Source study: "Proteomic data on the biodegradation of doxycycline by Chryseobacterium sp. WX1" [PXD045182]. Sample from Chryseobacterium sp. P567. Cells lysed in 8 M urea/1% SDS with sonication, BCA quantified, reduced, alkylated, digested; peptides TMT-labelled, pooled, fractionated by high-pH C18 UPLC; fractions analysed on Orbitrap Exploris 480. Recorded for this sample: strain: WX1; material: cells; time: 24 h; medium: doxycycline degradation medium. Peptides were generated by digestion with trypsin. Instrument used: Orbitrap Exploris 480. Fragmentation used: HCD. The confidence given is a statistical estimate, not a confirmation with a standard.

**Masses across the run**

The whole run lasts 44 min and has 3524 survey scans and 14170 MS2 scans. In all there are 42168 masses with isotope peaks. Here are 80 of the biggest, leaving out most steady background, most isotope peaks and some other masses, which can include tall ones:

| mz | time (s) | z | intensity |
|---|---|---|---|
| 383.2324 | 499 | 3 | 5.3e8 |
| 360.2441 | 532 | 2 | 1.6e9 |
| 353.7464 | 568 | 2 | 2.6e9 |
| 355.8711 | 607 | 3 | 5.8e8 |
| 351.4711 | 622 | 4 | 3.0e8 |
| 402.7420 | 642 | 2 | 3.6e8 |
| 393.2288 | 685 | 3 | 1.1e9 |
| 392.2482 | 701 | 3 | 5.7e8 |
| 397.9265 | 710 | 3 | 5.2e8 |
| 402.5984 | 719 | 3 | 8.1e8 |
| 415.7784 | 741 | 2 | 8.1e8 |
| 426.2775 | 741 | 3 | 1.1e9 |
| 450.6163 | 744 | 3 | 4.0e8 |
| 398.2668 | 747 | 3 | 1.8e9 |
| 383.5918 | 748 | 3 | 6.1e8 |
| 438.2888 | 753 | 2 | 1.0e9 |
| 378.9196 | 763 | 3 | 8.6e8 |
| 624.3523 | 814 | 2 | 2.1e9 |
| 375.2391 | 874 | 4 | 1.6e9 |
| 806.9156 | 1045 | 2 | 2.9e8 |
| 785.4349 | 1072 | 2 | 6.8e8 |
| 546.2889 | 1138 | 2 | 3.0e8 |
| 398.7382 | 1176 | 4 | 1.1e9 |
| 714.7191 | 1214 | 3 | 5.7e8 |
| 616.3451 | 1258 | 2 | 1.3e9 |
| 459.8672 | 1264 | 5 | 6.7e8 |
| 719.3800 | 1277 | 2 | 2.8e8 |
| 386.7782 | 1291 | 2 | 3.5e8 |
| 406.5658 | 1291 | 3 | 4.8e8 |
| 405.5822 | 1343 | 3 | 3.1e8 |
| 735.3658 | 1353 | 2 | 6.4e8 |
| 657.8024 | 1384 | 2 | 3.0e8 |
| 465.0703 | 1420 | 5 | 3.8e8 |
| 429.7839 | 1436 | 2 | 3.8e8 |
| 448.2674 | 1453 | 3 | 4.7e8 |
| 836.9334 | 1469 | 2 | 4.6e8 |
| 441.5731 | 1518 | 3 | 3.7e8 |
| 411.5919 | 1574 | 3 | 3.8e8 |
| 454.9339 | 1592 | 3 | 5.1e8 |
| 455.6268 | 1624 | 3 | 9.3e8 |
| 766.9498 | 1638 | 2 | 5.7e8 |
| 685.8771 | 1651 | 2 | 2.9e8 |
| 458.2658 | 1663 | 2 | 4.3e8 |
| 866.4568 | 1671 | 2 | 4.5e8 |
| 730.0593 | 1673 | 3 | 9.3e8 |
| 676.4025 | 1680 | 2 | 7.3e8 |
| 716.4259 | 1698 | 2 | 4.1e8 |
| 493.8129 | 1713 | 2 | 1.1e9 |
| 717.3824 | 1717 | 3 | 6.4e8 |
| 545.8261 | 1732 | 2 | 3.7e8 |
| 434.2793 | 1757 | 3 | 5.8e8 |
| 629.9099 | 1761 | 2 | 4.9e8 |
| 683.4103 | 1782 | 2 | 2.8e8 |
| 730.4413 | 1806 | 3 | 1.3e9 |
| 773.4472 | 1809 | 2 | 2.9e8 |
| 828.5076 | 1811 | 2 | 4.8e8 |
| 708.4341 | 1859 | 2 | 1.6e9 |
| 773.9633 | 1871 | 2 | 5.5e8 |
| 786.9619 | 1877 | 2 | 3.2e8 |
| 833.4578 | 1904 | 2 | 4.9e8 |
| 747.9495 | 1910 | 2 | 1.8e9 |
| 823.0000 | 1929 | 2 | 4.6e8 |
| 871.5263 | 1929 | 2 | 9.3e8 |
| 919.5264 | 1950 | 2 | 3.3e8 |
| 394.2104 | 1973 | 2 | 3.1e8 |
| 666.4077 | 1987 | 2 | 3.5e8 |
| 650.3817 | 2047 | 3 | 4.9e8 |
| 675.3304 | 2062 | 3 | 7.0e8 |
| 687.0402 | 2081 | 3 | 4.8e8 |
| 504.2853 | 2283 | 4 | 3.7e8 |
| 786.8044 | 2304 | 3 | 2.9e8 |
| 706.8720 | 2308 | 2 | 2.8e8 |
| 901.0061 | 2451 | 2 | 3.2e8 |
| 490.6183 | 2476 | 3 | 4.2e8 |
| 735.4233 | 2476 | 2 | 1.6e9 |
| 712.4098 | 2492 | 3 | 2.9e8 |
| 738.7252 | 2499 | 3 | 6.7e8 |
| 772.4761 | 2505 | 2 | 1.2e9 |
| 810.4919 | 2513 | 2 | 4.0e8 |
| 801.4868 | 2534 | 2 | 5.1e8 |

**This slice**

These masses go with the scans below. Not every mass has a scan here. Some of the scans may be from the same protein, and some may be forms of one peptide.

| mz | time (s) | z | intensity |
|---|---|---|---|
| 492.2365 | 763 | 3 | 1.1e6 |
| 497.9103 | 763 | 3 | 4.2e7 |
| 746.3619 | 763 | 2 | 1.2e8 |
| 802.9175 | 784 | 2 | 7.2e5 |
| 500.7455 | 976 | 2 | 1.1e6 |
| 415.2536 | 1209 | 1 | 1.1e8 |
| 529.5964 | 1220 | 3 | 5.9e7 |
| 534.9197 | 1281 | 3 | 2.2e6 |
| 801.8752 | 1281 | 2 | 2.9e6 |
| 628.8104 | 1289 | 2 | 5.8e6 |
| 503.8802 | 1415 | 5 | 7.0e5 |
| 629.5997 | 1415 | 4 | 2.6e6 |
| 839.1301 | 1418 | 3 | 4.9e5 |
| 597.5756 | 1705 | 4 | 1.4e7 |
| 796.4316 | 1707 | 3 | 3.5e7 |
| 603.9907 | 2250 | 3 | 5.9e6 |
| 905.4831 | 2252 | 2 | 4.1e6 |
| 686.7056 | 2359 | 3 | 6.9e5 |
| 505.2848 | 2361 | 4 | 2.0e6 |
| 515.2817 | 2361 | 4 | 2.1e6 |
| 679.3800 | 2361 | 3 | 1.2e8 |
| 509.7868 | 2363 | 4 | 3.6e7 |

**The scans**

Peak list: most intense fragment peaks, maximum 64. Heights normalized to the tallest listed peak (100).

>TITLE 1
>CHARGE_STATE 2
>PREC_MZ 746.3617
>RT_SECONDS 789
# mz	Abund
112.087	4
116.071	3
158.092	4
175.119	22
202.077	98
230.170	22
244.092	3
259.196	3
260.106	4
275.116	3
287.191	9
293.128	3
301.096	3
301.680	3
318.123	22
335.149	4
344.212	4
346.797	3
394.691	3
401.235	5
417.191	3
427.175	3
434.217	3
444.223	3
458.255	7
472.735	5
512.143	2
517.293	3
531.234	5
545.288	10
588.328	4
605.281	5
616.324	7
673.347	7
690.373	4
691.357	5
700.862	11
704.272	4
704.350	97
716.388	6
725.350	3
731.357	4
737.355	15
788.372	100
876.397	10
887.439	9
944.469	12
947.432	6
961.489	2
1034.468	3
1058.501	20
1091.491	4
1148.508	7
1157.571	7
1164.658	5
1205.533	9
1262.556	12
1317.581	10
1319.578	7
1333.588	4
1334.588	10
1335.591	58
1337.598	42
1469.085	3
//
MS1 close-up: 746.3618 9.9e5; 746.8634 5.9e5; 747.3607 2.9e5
Labelled peaks: 175.119 [y1 +R] | 335.149 [y2 +C(+57.02)] | 434.217 [y3 +V] | 605.281 [y5 +GN] | 704.350 [y6 +V] | 876.397 [y8 +GD] | 947.432 [y9 +A] | 1034.468 [y10 +S] | 1091.491 [y11 +G] | 1148.508 [y12 +G] | 1205.533 [y13 +G] | 287.191 [b1 +(+229.16)-G] | 344.212 [b2 +G] | 401.235 [b3 +G] | 458.255 [b4 +G] | 545.288 [b5 +S] | 616.324 [b6 +A] | 673.347 [b7 +G] | 788.372 [b8 +D] | 887.439 [b9 +V] | 944.469 [b10 +G] | 1058.501 [b11 +N] | 1157.571 [b12 +V] | 158.092 [y1-17] | 318.123 [y2-17] | 417.191 [y3-17] | 531.234 [y4-17] | 259.196 [a1] | 517.293 [a5] | 588.328 [a6] | 737.355 [parent-18^2] | 244.092 [internal-AGD] | 260.106 [internal-VC(+57.02)] | 112.087 [imm(R-17)] | 230.170 [tag ion]
First choice: (+229.16)-GGGGSAGDVGNVC(+57.02)R
Confidence: 99%
Protein: T9SS type A sorting domain-containing protein (EU348_15750, A0A411DQD8, Chryseobacterium indologenes)

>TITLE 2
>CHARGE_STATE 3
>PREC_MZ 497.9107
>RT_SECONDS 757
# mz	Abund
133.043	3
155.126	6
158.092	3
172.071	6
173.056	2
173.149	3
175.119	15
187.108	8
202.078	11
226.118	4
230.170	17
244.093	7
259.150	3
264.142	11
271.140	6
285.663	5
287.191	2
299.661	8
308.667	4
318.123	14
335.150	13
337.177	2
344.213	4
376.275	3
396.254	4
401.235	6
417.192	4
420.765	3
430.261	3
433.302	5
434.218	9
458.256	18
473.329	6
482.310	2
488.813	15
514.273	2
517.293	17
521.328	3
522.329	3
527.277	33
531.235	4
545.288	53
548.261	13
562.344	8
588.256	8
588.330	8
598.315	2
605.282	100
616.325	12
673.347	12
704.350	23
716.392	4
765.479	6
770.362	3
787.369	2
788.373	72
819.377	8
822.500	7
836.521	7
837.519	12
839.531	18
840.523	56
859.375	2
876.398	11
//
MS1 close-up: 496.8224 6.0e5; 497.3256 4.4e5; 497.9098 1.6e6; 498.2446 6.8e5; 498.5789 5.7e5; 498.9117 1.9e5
The same neutral mass as scan 1, at another charge. The peaks in common include scan 1's b7, b8, y1, y2, y3, y5, y6 and y8.
Labelled peaks: 175.119 [y1 +R] | 335.150 [y2 +C(+57.02)] | 434.218 [y3 +V] | 548.261 [y4 +N] | 605.282 [y5 +G] | 704.350 [y6 +V] | 819.377 [y7 +D] | 876.398 [y8 +G] | 287.191 [b1 +(+229.16)-G] | 344.213 [b2 +G] | 401.235 [b3 +G] | 458.256 [b4 +G] | 545.288 [b5 +S] | 616.325 [b6 +A] | 673.347 [b7 +G] | 788.373 [b8 +D] | 158.092 [y1-17] | 318.123 [y2-17] | 417.192 [y3-17] | 531.235 [y4-17] | 588.256 [y5-17] | 859.375 [y8-17] | 527.277 [b5-18] | 598.315 [b6-18] | 770.362 [b8-18] | 430.261 [a4] | 517.293 [a5] | 588.330 [a6] | 172.071 [internal-GN] | 173.056 [internal-GD] | 244.093 [internal-AGD] | 271.140 [internal-VGN] | 133.043 [imm(C(cam))] | 230.170 [tag ion]
First choice: (+229.16)-GGGGSAGDVGNVC(+57.02)R
Confidence: 99%
Protein: T9SS type A sorting domain-containing protein (EU348_15750, A0A411DQD8, Chryseobacterium indologenes)

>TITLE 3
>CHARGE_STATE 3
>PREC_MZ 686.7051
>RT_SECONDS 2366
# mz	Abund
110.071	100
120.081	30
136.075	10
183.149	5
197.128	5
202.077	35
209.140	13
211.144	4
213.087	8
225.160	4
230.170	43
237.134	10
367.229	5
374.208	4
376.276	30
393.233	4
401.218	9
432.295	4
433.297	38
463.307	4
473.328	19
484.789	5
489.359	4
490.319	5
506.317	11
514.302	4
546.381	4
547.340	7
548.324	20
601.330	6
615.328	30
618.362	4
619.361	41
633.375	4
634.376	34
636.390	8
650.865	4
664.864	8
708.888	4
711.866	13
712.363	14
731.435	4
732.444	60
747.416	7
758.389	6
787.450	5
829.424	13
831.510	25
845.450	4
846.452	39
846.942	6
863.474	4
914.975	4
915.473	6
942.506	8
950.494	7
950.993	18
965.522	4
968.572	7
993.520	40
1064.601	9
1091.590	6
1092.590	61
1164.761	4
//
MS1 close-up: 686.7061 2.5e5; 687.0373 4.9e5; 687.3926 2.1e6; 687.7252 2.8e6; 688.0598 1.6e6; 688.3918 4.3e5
Labelled peaks: 376.276 [y1 +K(+229.16)] | 473.328 [y2 +P] | 636.390 [y3 +Y] | 846.452 [y12^2] | 367.229 [b1 +(+229.16)-H] | 514.302 [b2 +F] | 711.866 [b10^2] | 619.361 [y3-17] | 712.363 [b4-18] | 110.071 [imm(H)] | 120.081 [imm(F)] | 136.075 [imm(Y)] | 230.170 [tag ion]
First choice: (+229.16)-HFESPVVLFDYPK(+229.16) plus a sodium ion in place of a proton (+21.982 Da), site not determined
Confidence: 90%
Protein: Asparagine--tRNA ligase (asnS, A0A411DJV4, Chryseobacterium indologenes)

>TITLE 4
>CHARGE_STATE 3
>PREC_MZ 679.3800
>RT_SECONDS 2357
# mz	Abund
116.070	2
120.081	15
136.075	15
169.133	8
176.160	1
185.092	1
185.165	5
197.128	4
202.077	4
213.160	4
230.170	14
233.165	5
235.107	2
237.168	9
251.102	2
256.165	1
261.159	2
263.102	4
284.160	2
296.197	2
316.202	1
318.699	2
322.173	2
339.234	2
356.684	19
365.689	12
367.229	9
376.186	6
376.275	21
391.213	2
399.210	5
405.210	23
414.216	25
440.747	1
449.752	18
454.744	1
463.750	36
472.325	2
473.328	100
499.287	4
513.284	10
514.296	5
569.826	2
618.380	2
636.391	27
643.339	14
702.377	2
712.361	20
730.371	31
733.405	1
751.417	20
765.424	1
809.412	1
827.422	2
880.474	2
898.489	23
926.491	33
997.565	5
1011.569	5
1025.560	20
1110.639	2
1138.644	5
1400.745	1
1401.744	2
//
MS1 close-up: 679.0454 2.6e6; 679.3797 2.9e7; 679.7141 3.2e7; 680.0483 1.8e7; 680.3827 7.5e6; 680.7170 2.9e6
Against scan 3, this peptide measures about 21.98 Da lighter. Shared peaks include that scan's b1, b2, y1, y2 and y3.
Labelled peaks: 376.275 [y1 +K(+229.16)] | 473.328 [y2 +P] | 237.168 [y2^2] | 636.391 [y3 +Y] | 318.699 [y3^2] | 751.417 [y4 +D] | 898.489 [y5 +F] | 1011.569 [y6 +L] | 1110.639 [y7 +V] | 367.229 [b1 +(+229.16)-H] | 514.296 [b2 +F] | 643.339 [b3 +E] | 322.173 [b3^2] | 730.371 [b4 +S] | 365.689 [b4^2] | 827.422 [b5 +P] | 414.216 [b5^2] | 926.491 [b6 +V] | 463.750 [b6^2] | 1025.560 [b7 +V] | 513.284 [b7^2] | 1138.644 [b8 +L] | 569.826 [b8^2] | 1400.745 [b10 +FD] | 618.380 [y3-18] | 733.405 [y4-18] | 880.474 [y5-18] | 712.361 [b4-18] | 356.684 [b4-18^2] | 809.412 [b5-18] | 405.210 [b5-18^2] | 454.744 [b6-18^2] | 339.234 [a1] | 702.377 [a4] | 997.565 [a7] | 169.133 [internal-PV-28] | 185.092 [internal-SP] | 185.165 [internal-VL-28] | 197.128 [internal-PV] | 213.160 [internal-VL] | 233.165 [internal-LF-28] | 235.107 [internal-FD-28] | 261.159 [internal-LF] | 263.102 [internal-FD] | 284.160 [internal-SPV] | 296.197 [internal-PVV] | 376.186 [internal-LFD] | 120.081 [imm(F)] | 136.075 [imm(Y)] | 230.170 [tag ion] | 1401.744 [b10 isotope]
First choice: (+229.16)-HFESPVVLFDYPK(+229.16)
Confidence: 99%
Protein: Asparagine--tRNA ligase (asnS, A0A411DJV4, Chryseobacterium indologenes)

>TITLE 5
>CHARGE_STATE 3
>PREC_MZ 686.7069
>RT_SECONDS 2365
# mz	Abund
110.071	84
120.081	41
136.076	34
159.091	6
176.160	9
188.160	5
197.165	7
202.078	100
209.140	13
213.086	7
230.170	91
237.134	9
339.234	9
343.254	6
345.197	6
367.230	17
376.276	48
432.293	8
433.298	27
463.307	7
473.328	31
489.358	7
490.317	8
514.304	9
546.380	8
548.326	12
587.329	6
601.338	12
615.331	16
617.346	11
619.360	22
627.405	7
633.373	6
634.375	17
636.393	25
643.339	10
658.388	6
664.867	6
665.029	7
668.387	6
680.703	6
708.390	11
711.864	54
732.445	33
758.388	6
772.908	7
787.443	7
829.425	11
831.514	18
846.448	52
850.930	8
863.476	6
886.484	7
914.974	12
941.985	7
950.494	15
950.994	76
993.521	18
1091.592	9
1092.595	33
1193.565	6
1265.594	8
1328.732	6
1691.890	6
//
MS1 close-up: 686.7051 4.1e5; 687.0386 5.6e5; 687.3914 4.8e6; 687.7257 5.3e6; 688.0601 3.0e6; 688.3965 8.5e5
Same precursor as scan 3 and at about the same time. Recurring here: scan 3's b1, b2, b10^2, y1, y2, y3 and y12^2.
Labelled peaks: 376.276 [y1 +K(+229.16)] | 473.328 [y2 +P] | 636.393 [y3 +Y] | 1328.732 [y9] | 664.867 [y9^2] | 708.390 [y10^2 +S] | 772.908 [y11^2 +E] | 1691.890 [y12 +F] | 846.448 [y12^2] | 367.230 [b1 +(+229.16)-H] | 514.304 [b2 +F] | 643.339 [b3 +E] | 711.864 [b10^2] | 619.360 [y3-17] | 339.234 [a1] | 680.703 [parent-18^3] | 110.071 [imm(H)] | 120.081 [imm(F)] | 136.076 [imm(Y)] | 230.170 [tag ion]
First choice: (+229.16)-HFESPVVLFDYPK(+229.16) and a sodium ion in place of a proton (+21.982 Da), position not fixed by the fragments
Confidence: 90%
Protein: Asparagine--tRNA ligase (asnS, A0A411DJV4, Chryseobacterium indologenes)

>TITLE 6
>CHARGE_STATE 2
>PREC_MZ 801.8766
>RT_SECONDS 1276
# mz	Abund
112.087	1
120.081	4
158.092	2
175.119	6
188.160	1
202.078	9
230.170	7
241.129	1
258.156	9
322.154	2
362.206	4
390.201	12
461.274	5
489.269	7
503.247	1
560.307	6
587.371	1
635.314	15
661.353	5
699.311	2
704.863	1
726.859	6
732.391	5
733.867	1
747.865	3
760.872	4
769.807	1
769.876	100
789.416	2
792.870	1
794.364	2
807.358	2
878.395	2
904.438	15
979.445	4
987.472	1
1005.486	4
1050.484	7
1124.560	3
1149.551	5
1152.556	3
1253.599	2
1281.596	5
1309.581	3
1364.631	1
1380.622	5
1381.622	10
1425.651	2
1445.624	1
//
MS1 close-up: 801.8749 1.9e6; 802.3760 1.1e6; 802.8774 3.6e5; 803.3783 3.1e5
Labelled peaks: 175.119 [y1 +R] | 322.154 [y2 +M(+15.99)] | 699.311 [y5 +TFE] | 390.201 [b1 +(+229.16)-C(+57.02)] | 489.269 [b2 +V] | 560.307 [b3 +A] | 661.353 [b4 +T] | 732.391 [b5 +A] | 789.416 [b6 +G] | 904.438 [b7 +D] | 1005.486 [b8 +T] | 1152.556 [b9 +F] | 1281.596 [b10 +E] | 158.092 [y1-17] | 258.156 [y2-64] | 635.314 [y5-64] | 807.358 [y7-64] | 878.395 [y8-64] | 979.445 [y9-64] | 1050.484 [y10-64] | 1149.551 [y11-64] | 987.472 [b8-18] | 1364.631 [b11-64] | 362.206 [a1] | 461.274 [a2] | 1124.560 [a9] | 1253.599 [a10] | 769.876 [parent-64^2] | 792.870 [parent-18^2] | 112.087 [imm(R-17)] | 120.081 [imm(F)] | 230.170 [tag ion]
First choice: (+229.16)-C(+57.02)VATAGDTFEM(+15.99)R
Confidence: 99%
Protein: Signal peptidase I (lepB, A0AAD0YX54, Chryseobacterium indologenes)

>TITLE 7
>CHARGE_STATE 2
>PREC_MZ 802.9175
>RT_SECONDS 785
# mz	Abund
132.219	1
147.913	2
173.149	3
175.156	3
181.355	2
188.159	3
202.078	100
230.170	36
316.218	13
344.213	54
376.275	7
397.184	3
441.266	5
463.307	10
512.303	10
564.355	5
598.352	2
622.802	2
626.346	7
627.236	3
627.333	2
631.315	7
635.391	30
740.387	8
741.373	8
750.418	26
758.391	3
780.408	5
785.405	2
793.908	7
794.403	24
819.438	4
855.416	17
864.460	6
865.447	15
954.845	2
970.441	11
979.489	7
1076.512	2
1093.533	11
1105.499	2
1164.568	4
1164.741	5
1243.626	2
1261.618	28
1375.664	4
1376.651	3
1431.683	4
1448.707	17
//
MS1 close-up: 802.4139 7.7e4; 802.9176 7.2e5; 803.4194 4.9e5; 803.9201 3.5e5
Labelled peaks: 376.275 [y1 +K(+229.16)] | 463.307 [y2 +S] | 564.355 [y3 +T] | 635.391 [y4 +A] | 750.418 [y5 +D] | 865.447 [y6 +N(+0.98)] | 979.489 [y7 +N] | 1093.533 [y8 +N] | 1164.568 [y9 +A] | 1261.618 [y10 +P] | 631.315 [y10^2] | 344.213 [b1 +(+229.16)-N] | 441.266 [b2 +P] | 512.303 [b3 +A] | 626.346 [b4 +N] | 740.387 [b5 +N] | 855.416 [b6 +N(+0.98)] | 970.441 [b7 +D] | 1076.512 [y8-17] | 622.802 [y10-17^2] | 316.218 [a1] | 598.352 [a4] | 793.908 [parent-18^2] | 794.403 [parent-17^2] | 397.184 [internal-PANN] | 627.236 [internal-PANNN(+0.98)D] | 230.170 [tag ion]
First choice: (+229.16)-NPANNN(+0.98)DATSK(+229.16)
Confidence: 85%
Alternative assignments: (+229.16)-NPANN(+0.98)NDATSK(+229.16), probability 10%
Too few site-determining ions to place the modification firmly.
Protein: T9SS type A sorting domain-containing protein (EU348_15750, A0A411DQD8, Chryseobacterium indologenes)

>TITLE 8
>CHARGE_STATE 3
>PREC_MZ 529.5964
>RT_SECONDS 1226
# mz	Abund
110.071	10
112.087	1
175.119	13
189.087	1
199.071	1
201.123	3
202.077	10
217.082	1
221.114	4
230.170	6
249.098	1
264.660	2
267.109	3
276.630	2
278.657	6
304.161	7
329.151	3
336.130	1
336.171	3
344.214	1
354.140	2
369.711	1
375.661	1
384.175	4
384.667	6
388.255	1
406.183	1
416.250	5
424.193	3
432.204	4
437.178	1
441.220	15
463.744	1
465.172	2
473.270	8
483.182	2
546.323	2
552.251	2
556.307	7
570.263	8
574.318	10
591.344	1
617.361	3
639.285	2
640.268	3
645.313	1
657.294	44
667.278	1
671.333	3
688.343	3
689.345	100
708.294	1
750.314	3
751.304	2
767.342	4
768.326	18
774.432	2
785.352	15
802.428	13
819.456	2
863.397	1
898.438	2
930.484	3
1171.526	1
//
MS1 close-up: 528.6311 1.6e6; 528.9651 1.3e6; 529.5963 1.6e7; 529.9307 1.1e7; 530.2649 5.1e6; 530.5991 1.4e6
Labelled peaks: 175.119 [y1 +R] | 304.161 [y2 +E] | 441.220 [y3 +H] | 221.114 [y3^2] | 570.263 [y4 +E] | 657.294 [y5 +S] | 329.151 [y5^2] | 785.352 [y6 +Q] | 898.438 [y7 +L] | 1171.526 [y10 +GTD] | 416.250 [b1 +(+229.16)-W] | 473.270 [b2 +G] | 574.318 [b3 +T] | 689.345 [b4 +D] | 802.428 [b5 +L] | 930.484 [b6 +Q] | 424.193 [y3-17] | 552.251 [y4-18] | 276.630 [y4-18^2] | 639.285 [y5-18] | 640.268 [y5-17] | 767.342 [y6-18] | 768.326 [y6-17] | 384.175 [y6-18^2] | 384.667 [y6-17^2] | 556.307 [b3-18] | 671.333 [b4-18] | 388.255 [a1] | 546.323 [a3] | 774.432 [a5] | 189.087 [internal-TD-28] | 199.071 [internal-TD-18] | 217.082 [internal-TD] | 249.098 [internal-EH-18] | 267.109 [internal-EH] | 336.130 [internal-SEH-18] | 354.140 [internal-SEH] | 483.182 [internal-SEHE] | 110.071 [imm(H)] | 112.087 [imm(R-17)] | 230.170 [tag ion]
First choice: (+229.16)-WGTDLQSEHER
Confidence: 99%
Protein: Asparagine--tRNA ligase (asnS, A0A411DJV4, Chryseobacterium indologenes)

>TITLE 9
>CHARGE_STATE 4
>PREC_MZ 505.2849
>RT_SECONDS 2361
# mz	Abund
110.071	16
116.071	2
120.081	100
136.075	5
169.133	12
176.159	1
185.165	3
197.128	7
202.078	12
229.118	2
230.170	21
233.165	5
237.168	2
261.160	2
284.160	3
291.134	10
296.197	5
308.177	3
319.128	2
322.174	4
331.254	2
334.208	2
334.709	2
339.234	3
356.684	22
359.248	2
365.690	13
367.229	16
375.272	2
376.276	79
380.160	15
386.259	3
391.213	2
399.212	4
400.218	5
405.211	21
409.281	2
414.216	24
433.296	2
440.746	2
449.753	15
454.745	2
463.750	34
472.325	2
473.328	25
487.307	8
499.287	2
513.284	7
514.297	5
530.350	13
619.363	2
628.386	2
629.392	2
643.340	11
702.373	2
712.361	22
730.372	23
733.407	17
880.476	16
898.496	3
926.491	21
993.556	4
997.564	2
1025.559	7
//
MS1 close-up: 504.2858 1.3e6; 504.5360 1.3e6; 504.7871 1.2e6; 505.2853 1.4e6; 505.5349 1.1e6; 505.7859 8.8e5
Labelled peaks: none
First choice: unassigned

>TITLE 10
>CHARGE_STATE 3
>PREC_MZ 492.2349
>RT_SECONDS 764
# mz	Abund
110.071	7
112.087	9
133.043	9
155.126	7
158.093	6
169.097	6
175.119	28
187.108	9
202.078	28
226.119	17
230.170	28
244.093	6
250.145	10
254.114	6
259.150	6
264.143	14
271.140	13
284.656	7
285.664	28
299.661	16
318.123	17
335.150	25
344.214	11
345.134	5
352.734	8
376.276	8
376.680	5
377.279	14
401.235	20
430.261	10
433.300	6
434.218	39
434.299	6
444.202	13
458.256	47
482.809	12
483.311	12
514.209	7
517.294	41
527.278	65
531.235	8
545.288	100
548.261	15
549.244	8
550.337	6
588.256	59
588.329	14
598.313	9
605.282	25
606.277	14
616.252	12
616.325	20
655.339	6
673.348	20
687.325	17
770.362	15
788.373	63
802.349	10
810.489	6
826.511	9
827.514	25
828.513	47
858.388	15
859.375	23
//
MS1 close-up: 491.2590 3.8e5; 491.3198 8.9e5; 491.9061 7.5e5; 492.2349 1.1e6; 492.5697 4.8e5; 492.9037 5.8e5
Labelled peaks: none
First choice: unknown

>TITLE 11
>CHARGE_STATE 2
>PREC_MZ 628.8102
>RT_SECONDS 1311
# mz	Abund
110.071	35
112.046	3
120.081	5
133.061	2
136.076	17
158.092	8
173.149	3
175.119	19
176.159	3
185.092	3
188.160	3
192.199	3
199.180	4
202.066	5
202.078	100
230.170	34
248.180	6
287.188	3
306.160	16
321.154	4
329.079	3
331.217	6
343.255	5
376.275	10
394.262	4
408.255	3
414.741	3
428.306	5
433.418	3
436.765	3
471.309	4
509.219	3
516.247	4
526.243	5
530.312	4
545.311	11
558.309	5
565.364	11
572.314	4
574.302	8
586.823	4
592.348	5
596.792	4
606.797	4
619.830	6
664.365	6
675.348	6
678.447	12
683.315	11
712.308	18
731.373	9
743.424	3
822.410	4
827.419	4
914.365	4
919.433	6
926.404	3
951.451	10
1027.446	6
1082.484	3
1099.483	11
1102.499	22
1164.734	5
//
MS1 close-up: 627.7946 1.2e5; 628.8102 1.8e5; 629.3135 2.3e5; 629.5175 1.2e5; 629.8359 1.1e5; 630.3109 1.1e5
Labelled peaks: 175.119 [y1 +R] | 306.160 [y2 +M] | 683.315 [y5 +TFE] | 926.404 [y8 +AGD] | 331.217 [b1 +(+229.16)-T] | 574.302 [b4 +AGD] | 675.348 [b5 +T] | 822.410 [b6 +F] | 951.451 [b7 +E] | 1082.484 [b8 +M] | 158.092 [y1-17] | 120.081 [imm(F)] | 230.170 [tag ion]
First choice: (+229.16)-TAGDTFEMR
Confidence: 99%
Protein: Signal peptidase I (lepB, A0AAD0YX54, Chryseobacterium indologenes)

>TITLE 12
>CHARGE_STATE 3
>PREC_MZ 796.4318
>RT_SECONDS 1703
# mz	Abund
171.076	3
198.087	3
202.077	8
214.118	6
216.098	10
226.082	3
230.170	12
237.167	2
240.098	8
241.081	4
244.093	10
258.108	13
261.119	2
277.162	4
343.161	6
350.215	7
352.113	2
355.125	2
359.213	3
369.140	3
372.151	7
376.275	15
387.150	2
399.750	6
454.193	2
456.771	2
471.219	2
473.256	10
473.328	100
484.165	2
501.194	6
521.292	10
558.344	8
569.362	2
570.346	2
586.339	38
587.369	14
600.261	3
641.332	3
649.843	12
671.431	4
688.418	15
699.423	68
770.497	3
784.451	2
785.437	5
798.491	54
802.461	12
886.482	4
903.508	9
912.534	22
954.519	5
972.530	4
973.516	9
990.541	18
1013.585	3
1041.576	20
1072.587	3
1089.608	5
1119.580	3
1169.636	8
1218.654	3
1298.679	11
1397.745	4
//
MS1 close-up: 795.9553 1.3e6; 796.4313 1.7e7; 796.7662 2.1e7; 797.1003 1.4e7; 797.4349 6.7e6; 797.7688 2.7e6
Labelled peaks: 376.275 [y1 +K(+229.16)] | 473.328 [y2 +P] | 237.167 [y2^2] | 587.369 [y3 +N] | 688.418 [y4 +T] | 802.461 [y5 +N] | 903.508 [y6 +T] | 990.541 [y7 +S] | 1089.608 [y8 +V] | 1218.654 [y9 +E] | 359.213 [b1 +(+229.16)-E] | 473.256 [b2 +N] | 586.339 [b3 +I] | 699.423 [b4 +I] | 798.491 [b5 +V] | 912.534 [b6 +N] | 1041.576 [b7 +E] | 1169.636 [b8 +Q] | 1298.679 [b9 +E] | 1397.745 [b10 +V] | 569.362 [y3-18] | 570.346 [y3-17] | 784.451 [y5-18] | 785.437 [y5-17] | 886.482 [y6-17] | 972.530 [y7-18] | 973.516 [y7-17] | 1072.587 [y8-17] | 558.344 [a3] | 671.431 [a4] | 770.497 [a5] | 1013.585 [a7] | 198.087 [internal-TN-18] | 214.118 [internal-VN] | 216.098 [internal-TN] | 226.082 [internal-NE-18] | 240.098 [internal-EQ-18] | 244.093 [internal-NE] | 258.108 [internal-EQ] | 343.161 [internal-VNE] | 369.140 [internal-EQE-18] | 372.151 [internal-NEQ] | 387.150 [internal-EQE] | 471.219 [internal-VNEQ] | 501.194 [internal-NEQE] | 230.170 [tag ion]
First choice: (+229.16)-ENIIVNEQEVSTNTNPK(+229.16)
Confidence: 99%
Protein: Type VI secretion system baseplate subunit TssK (EU348_11190, A0A411DMX4, Chryseobacterium indologenes)

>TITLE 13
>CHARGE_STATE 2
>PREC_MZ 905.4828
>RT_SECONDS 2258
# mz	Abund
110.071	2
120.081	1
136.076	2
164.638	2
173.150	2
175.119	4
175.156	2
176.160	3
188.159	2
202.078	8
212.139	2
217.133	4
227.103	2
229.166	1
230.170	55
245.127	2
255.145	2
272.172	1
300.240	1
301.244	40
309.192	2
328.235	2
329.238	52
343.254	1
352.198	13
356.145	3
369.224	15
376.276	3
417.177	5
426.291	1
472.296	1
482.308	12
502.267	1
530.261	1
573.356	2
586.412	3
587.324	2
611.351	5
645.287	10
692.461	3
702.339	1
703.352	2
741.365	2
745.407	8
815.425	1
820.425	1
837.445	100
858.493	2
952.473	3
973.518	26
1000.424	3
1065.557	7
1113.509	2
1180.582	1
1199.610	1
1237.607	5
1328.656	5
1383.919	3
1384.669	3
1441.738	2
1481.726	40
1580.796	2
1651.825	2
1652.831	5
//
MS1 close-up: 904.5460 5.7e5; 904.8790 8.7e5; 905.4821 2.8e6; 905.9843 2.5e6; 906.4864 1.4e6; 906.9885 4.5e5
Labelled peaks: 175.119 [y1 +R] | 272.172 [y2 +P] | 369.224 [y3 +P] | 482.308 [y4 +I] | 611.351 [y5 +E] | 837.445 [y7 +PE] | 952.473 [y8 +D] | 1065.557 [y9 +I] | 1180.582 [y10 +D] | 1237.607 [y11 +G] | 1384.669 [y12 +F] | 1481.726 [y13 +P] | 741.365 [y13^2] | 329.238 [b1 +(+229.16)-V] | 426.291 [b2 +P] | 573.356 [b3 +F] | 745.407 [b5 +GD] | 858.493 [b6 +I] | 973.518 [b7 +D] | 1199.610 [b9 +PE] | 1328.656 [b10 +E] | 1441.738 [b11 +I] | 255.145 [y2-17] | 352.198 [y3-17] | 820.425 [y7-17] | 301.244 [a1] | 217.133 [internal-PF-28] | 227.103 [internal-PE] | 245.127 [internal-PF] | 356.145 [internal-PEE] | 417.177 [internal-PFGD] | 530.261 [internal-PFGDI] | 645.287 [internal-PFGDID] | 120.081 [imm(F)] | 230.170 [tag ion]
First choice: (+229.16)-VPFGDIDPEEIPPR
Confidence: 99%
Protein: Type VI secretion system baseplate subunit TssK (EU348_11190, A0A411DMX4, Chryseobacterium indologenes)

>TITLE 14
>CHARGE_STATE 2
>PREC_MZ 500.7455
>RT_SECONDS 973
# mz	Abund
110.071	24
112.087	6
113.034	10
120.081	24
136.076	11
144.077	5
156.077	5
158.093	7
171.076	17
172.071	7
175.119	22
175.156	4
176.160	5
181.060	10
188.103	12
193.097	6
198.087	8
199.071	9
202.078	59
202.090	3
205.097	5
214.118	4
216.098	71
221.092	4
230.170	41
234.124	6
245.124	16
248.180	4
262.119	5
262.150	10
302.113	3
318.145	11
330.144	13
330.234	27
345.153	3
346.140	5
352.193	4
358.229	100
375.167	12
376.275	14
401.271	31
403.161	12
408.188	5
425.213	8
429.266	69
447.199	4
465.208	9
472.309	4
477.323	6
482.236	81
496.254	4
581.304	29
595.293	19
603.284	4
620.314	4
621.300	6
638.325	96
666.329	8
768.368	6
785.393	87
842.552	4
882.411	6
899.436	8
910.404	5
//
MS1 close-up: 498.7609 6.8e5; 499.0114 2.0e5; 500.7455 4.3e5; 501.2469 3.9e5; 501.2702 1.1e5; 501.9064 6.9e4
Labelled peaks: 175.119 [y1 +R] | 262.150 [y2 +S] | 425.213 [y3 +Y] | 482.236 [y4 +G] | 581.304 [y5 +V] | 638.325 [y6 +G] | 785.393 [y7 +F] | 899.436 [y8 +N] | 216.098 [b2 +TN] | 158.093 [y1-17] | 245.124 [y2-17] | 408.188 [y3-17] | 465.208 [y4-17] | 620.314 [y6-18] | 621.300 [y6-17] | 768.368 [y7-17] | 882.411 [y8-17] | 198.087 [b2-18] | 199.071 [b2-17] | 345.153 [b3-18] | 346.140 [b3-17] | 403.161 [b4-17] | 188.103 [a2] | 193.097 [internal-GY-28] | 205.097 [internal-FG] | 214.118 [internal-GVG] | 221.092 [internal-GY] | 234.124 [internal-NF-28] | 262.119 [internal-NF] | 112.087 [imm(R-17)] | 120.081 [imm(F)] | 136.076 [imm(Y)]
First choice: TNFGVGYSR
Confidence: 99%
Protein: DUF2461 domain-containing protein (EU348_01245, A0A411DHN0, Chryseobacterium indologenes)

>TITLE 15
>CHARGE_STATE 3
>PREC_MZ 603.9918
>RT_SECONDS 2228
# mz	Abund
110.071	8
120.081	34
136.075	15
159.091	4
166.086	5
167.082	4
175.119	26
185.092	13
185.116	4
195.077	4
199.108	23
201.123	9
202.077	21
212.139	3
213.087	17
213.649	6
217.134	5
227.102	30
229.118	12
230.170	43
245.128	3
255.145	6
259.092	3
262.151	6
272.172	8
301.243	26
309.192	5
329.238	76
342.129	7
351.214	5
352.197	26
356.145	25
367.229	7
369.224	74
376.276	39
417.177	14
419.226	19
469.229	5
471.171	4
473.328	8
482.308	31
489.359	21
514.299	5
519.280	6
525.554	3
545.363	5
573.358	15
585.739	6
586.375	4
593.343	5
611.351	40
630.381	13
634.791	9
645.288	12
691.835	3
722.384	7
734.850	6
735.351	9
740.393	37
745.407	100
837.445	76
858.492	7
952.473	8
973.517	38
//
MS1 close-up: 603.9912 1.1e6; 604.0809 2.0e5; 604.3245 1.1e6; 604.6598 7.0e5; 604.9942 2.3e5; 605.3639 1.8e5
Same neutral mass as scan 13, in a different charge state. Recurring here: scan 13's b7, y1, y2, y3, y4, y5, y7 and y8.
Labelled peaks: 175.119 [y1 +R] | 272.172 [y2 +P] | 369.224 [y3 +P] | 185.116 [y3^2] | 482.308 [y4 +I] | 611.351 [y5 +E] | 740.393 [y6 +E] | 837.445 [y7 +P] | 419.226 [y7^2] | 952.473 [y8 +D] | 329.238 [b1 +(+229.16)-V] | 573.358 [b3 +PF] | 630.381 [b4 +G] | 745.407 [b5 +D] | 858.492 [b6 +I] | 973.517 [b7 +D] | 255.145 [y2-17] | 351.214 [y3-18] | 352.197 [y3-17] | 593.343 [y5-18] | 722.384 [y6-18] | 301.243 [a1] | 545.363 [a3] | 185.092 [internal-DP-28] | 199.108 [internal-PE-28] | 201.123 [internal-DI-28] | 213.087 [internal-DP] | 217.134 [internal-PF-28] | 227.102 [internal-PE] | 229.118 [internal-DI] | 245.128 [internal-PF] | 259.092 [internal-EE] | 342.129 [internal-DPE] | 356.145 [internal-PEE] | 417.177 [internal-PFGD] | 469.229 [internal-PEEI] | 471.171 [internal-DPEE] | 645.288 [internal-PFGDID] | 120.081 [imm(F)] | 230.170 [tag ion]
First choice: (+229.16)-VPFGDIDPEEIPPR
Confidence: 99%
Protein: Type VI secretion system baseplate subunit TssK (EU348_11190, A0A411DMX4, Chryseobacterium indologenes)

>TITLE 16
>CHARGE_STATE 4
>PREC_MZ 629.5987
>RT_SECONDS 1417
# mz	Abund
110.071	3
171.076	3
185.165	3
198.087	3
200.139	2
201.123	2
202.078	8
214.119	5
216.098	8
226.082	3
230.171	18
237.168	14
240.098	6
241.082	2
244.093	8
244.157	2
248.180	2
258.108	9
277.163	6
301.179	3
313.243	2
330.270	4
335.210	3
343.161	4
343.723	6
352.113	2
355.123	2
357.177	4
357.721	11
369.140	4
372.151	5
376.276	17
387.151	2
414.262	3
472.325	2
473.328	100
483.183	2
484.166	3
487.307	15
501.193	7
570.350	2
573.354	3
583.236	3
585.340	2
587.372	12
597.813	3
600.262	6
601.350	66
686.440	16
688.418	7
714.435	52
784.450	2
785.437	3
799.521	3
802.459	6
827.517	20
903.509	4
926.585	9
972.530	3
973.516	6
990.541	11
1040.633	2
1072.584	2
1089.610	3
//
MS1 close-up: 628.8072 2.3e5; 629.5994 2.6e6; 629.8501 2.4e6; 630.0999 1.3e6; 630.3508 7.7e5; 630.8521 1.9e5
Compared with scan 12, this peptide measures about 128.09 Da heavier. Recurring here: scan 12's y2, y2^2, y3, y4, y5, y6, y7 and y8. Moved by the same mass: scan 12's b1 to 487.307 (b2 here), b2 to 601.350 (b3 here), b3 to 714.435 (b4 here), b4 to 827.517 (b5 here), b5 to 926.585 (b6 here).
Labelled peaks: 376.276 [y1 +K(+229.16)] | 473.328 [y2 +P] | 237.168 [y2^2] | 587.372 [y3 +N] | 688.418 [y4 +T] | 802.459 [y5 +N] | 903.509 [y6 +T] | 990.541 [y7 +S] | 1089.610 [y8 +V] | 487.307 [b2 +K(+229.16)E] | 244.157 [b2^2] | 601.350 [b3 +N] | 301.179 [b3^2] | 714.435 [b4 +I] | 357.721 [b4^2] | 827.517 [b5 +I] | 414.262 [b5^2] | 926.585 [b6 +V] | 1040.633 [b7 +N] | 585.340 [b8^2 +E] | 570.350 [y3-17] | 784.450 [y5-18] | 785.437 [y5-17] | 972.530 [y7-18] | 973.516 [y7-17] | 1072.584 [y8-17] | 330.270 [a1] | 573.354 [a3] | 686.440 [a4] | 799.521 [a5] | 198.087 [internal-TN-18] | 214.119 [internal-VN] | 216.098 [internal-TN] | 226.082 [internal-EN-18] | 240.098 [internal-EQ-18] | 244.093 [internal-EN] | 258.108 [internal-EQ] | 343.161 [internal-VNE] | 357.177 [internal-ENI] | 369.140 [internal-EQE-18] | 372.151 [internal-NEQ] | 387.151 [internal-EQE] | 501.193 [internal-NEQE] | 230.171 [tag ion]
First choice: K(+229.16)ENIIVNEQEVSTNTNPK(+229.16)
Confidence: 95%
Protein: Type VI secretion system baseplate subunit TssK (EU348_11190, A0A411DMX4, Chryseobacterium indologenes)

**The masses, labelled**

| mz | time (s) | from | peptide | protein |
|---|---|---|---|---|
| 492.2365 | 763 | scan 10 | unlabelled | - |
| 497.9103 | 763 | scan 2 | (+229.16)-GGGGSAGDVGNVC(+57.02)R | T9SS type A sorting domain-containing protein (A0A411DQD8) |
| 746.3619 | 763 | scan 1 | (+229.16)-GGGGSAGDVGNVC(+57.02)R | T9SS type A sorting domain-containing protein (A0A411DQD8) |
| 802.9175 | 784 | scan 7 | (+229.16)-NPANNN(+0.98)DATSK(+229.16) (site uncertain) | T9SS type A sorting domain-containing protein (A0A411DQD8) |
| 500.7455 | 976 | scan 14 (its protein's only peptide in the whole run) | TNFGVGYSR | DUF2461 domain-containing protein (A0A411DHN0) (rests on one peptide) |
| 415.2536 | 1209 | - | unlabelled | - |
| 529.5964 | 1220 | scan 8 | (+229.16)-WGTDLQSEHER | asnS |
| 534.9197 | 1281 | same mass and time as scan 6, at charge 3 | (+229.16)-C(+57.02)VATAGDTFEM(+15.99)R | lepB |
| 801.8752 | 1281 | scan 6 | (+229.16)-C(+57.02)VATAGDTFEM(+15.99)R | lepB |
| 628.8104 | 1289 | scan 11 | (+229.16)-TAGDTFEMR | lepB |
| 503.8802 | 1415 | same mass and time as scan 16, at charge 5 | K(+229.16)ENIIVNEQEVSTNTNPK(+229.16) | Type VI secretion system baseplate subunit TssK (A0A411DMX4) |
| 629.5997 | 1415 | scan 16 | K(+229.16)ENIIVNEQEVSTNTNPK(+229.16) | Type VI secretion system baseplate subunit TssK (A0A411DMX4) |
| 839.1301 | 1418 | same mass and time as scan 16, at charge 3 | K(+229.16)ENIIVNEQEVSTNTNPK(+229.16) | Type VI secretion system baseplate subunit TssK (A0A411DMX4) |
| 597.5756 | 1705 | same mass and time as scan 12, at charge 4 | (+229.16)-ENIIVNEQEVSTNTNPK(+229.16) | Type VI secretion system baseplate subunit TssK (A0A411DMX4) |
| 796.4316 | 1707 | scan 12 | (+229.16)-ENIIVNEQEVSTNTNPK(+229.16) | Type VI secretion system baseplate subunit TssK (A0A411DMX4) |
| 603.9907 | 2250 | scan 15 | (+229.16)-VPFGDIDPEEIPPR | Type VI secretion system baseplate subunit TssK (A0A411DMX4) |
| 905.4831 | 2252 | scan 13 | (+229.16)-VPFGDIDPEEIPPR | Type VI secretion system baseplate subunit TssK (A0A411DMX4) |
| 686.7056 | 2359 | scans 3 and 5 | (+229.16)-HFESPVVLFDYPK(+229.16) and a sodium ion in place of a proton (+21.982 Da), position not fixed by the fragments | asnS |
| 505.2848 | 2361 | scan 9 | unlabelled | - |
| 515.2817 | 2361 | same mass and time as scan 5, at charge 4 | (+229.16)-HFESPVVLFDYPK(+229.16), carrying a sodium ion in place of a proton (+21.982 Da) at an undetermined site | asnS |
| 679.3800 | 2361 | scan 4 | (+229.16)-HFESPVVLFDYPK(+229.16) | asnS |
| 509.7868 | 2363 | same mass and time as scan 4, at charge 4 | (+229.16)-HFESPVVLFDYPK(+229.16) | asnS |

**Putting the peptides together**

- Scans 1, 2 and 7: 2 peptides of T9SS type A sorting domain-containing protein (EU348_15750, A0A411DQD8, Chryseobacterium indologenes). These scans cover residues 310-334 of its 986 residues.
- Scans 3, 4, 5 and 8: 2 peptides of Asparagine--tRNA ligase (asnS, A0A411DJV4, Chryseobacterium indologenes). These scans cover residues 349-359 and 365-377 of its 482 residues.
- Scans 6 and 11: 2 peptides of Signal peptidase I (lepB, A0AAD0YX54, Chryseobacterium indologenes). These scans cover residues 260-271 of its 548 residues.
- Scans 12, 13, 15 and 16: 3 peptides of Type VI secretion system baseplate subunit TssK (EU348_11190, A0A411DMX4, Chryseobacterium indologenes). These scans cover residues 126-139 and 355-372 of its 379 residues.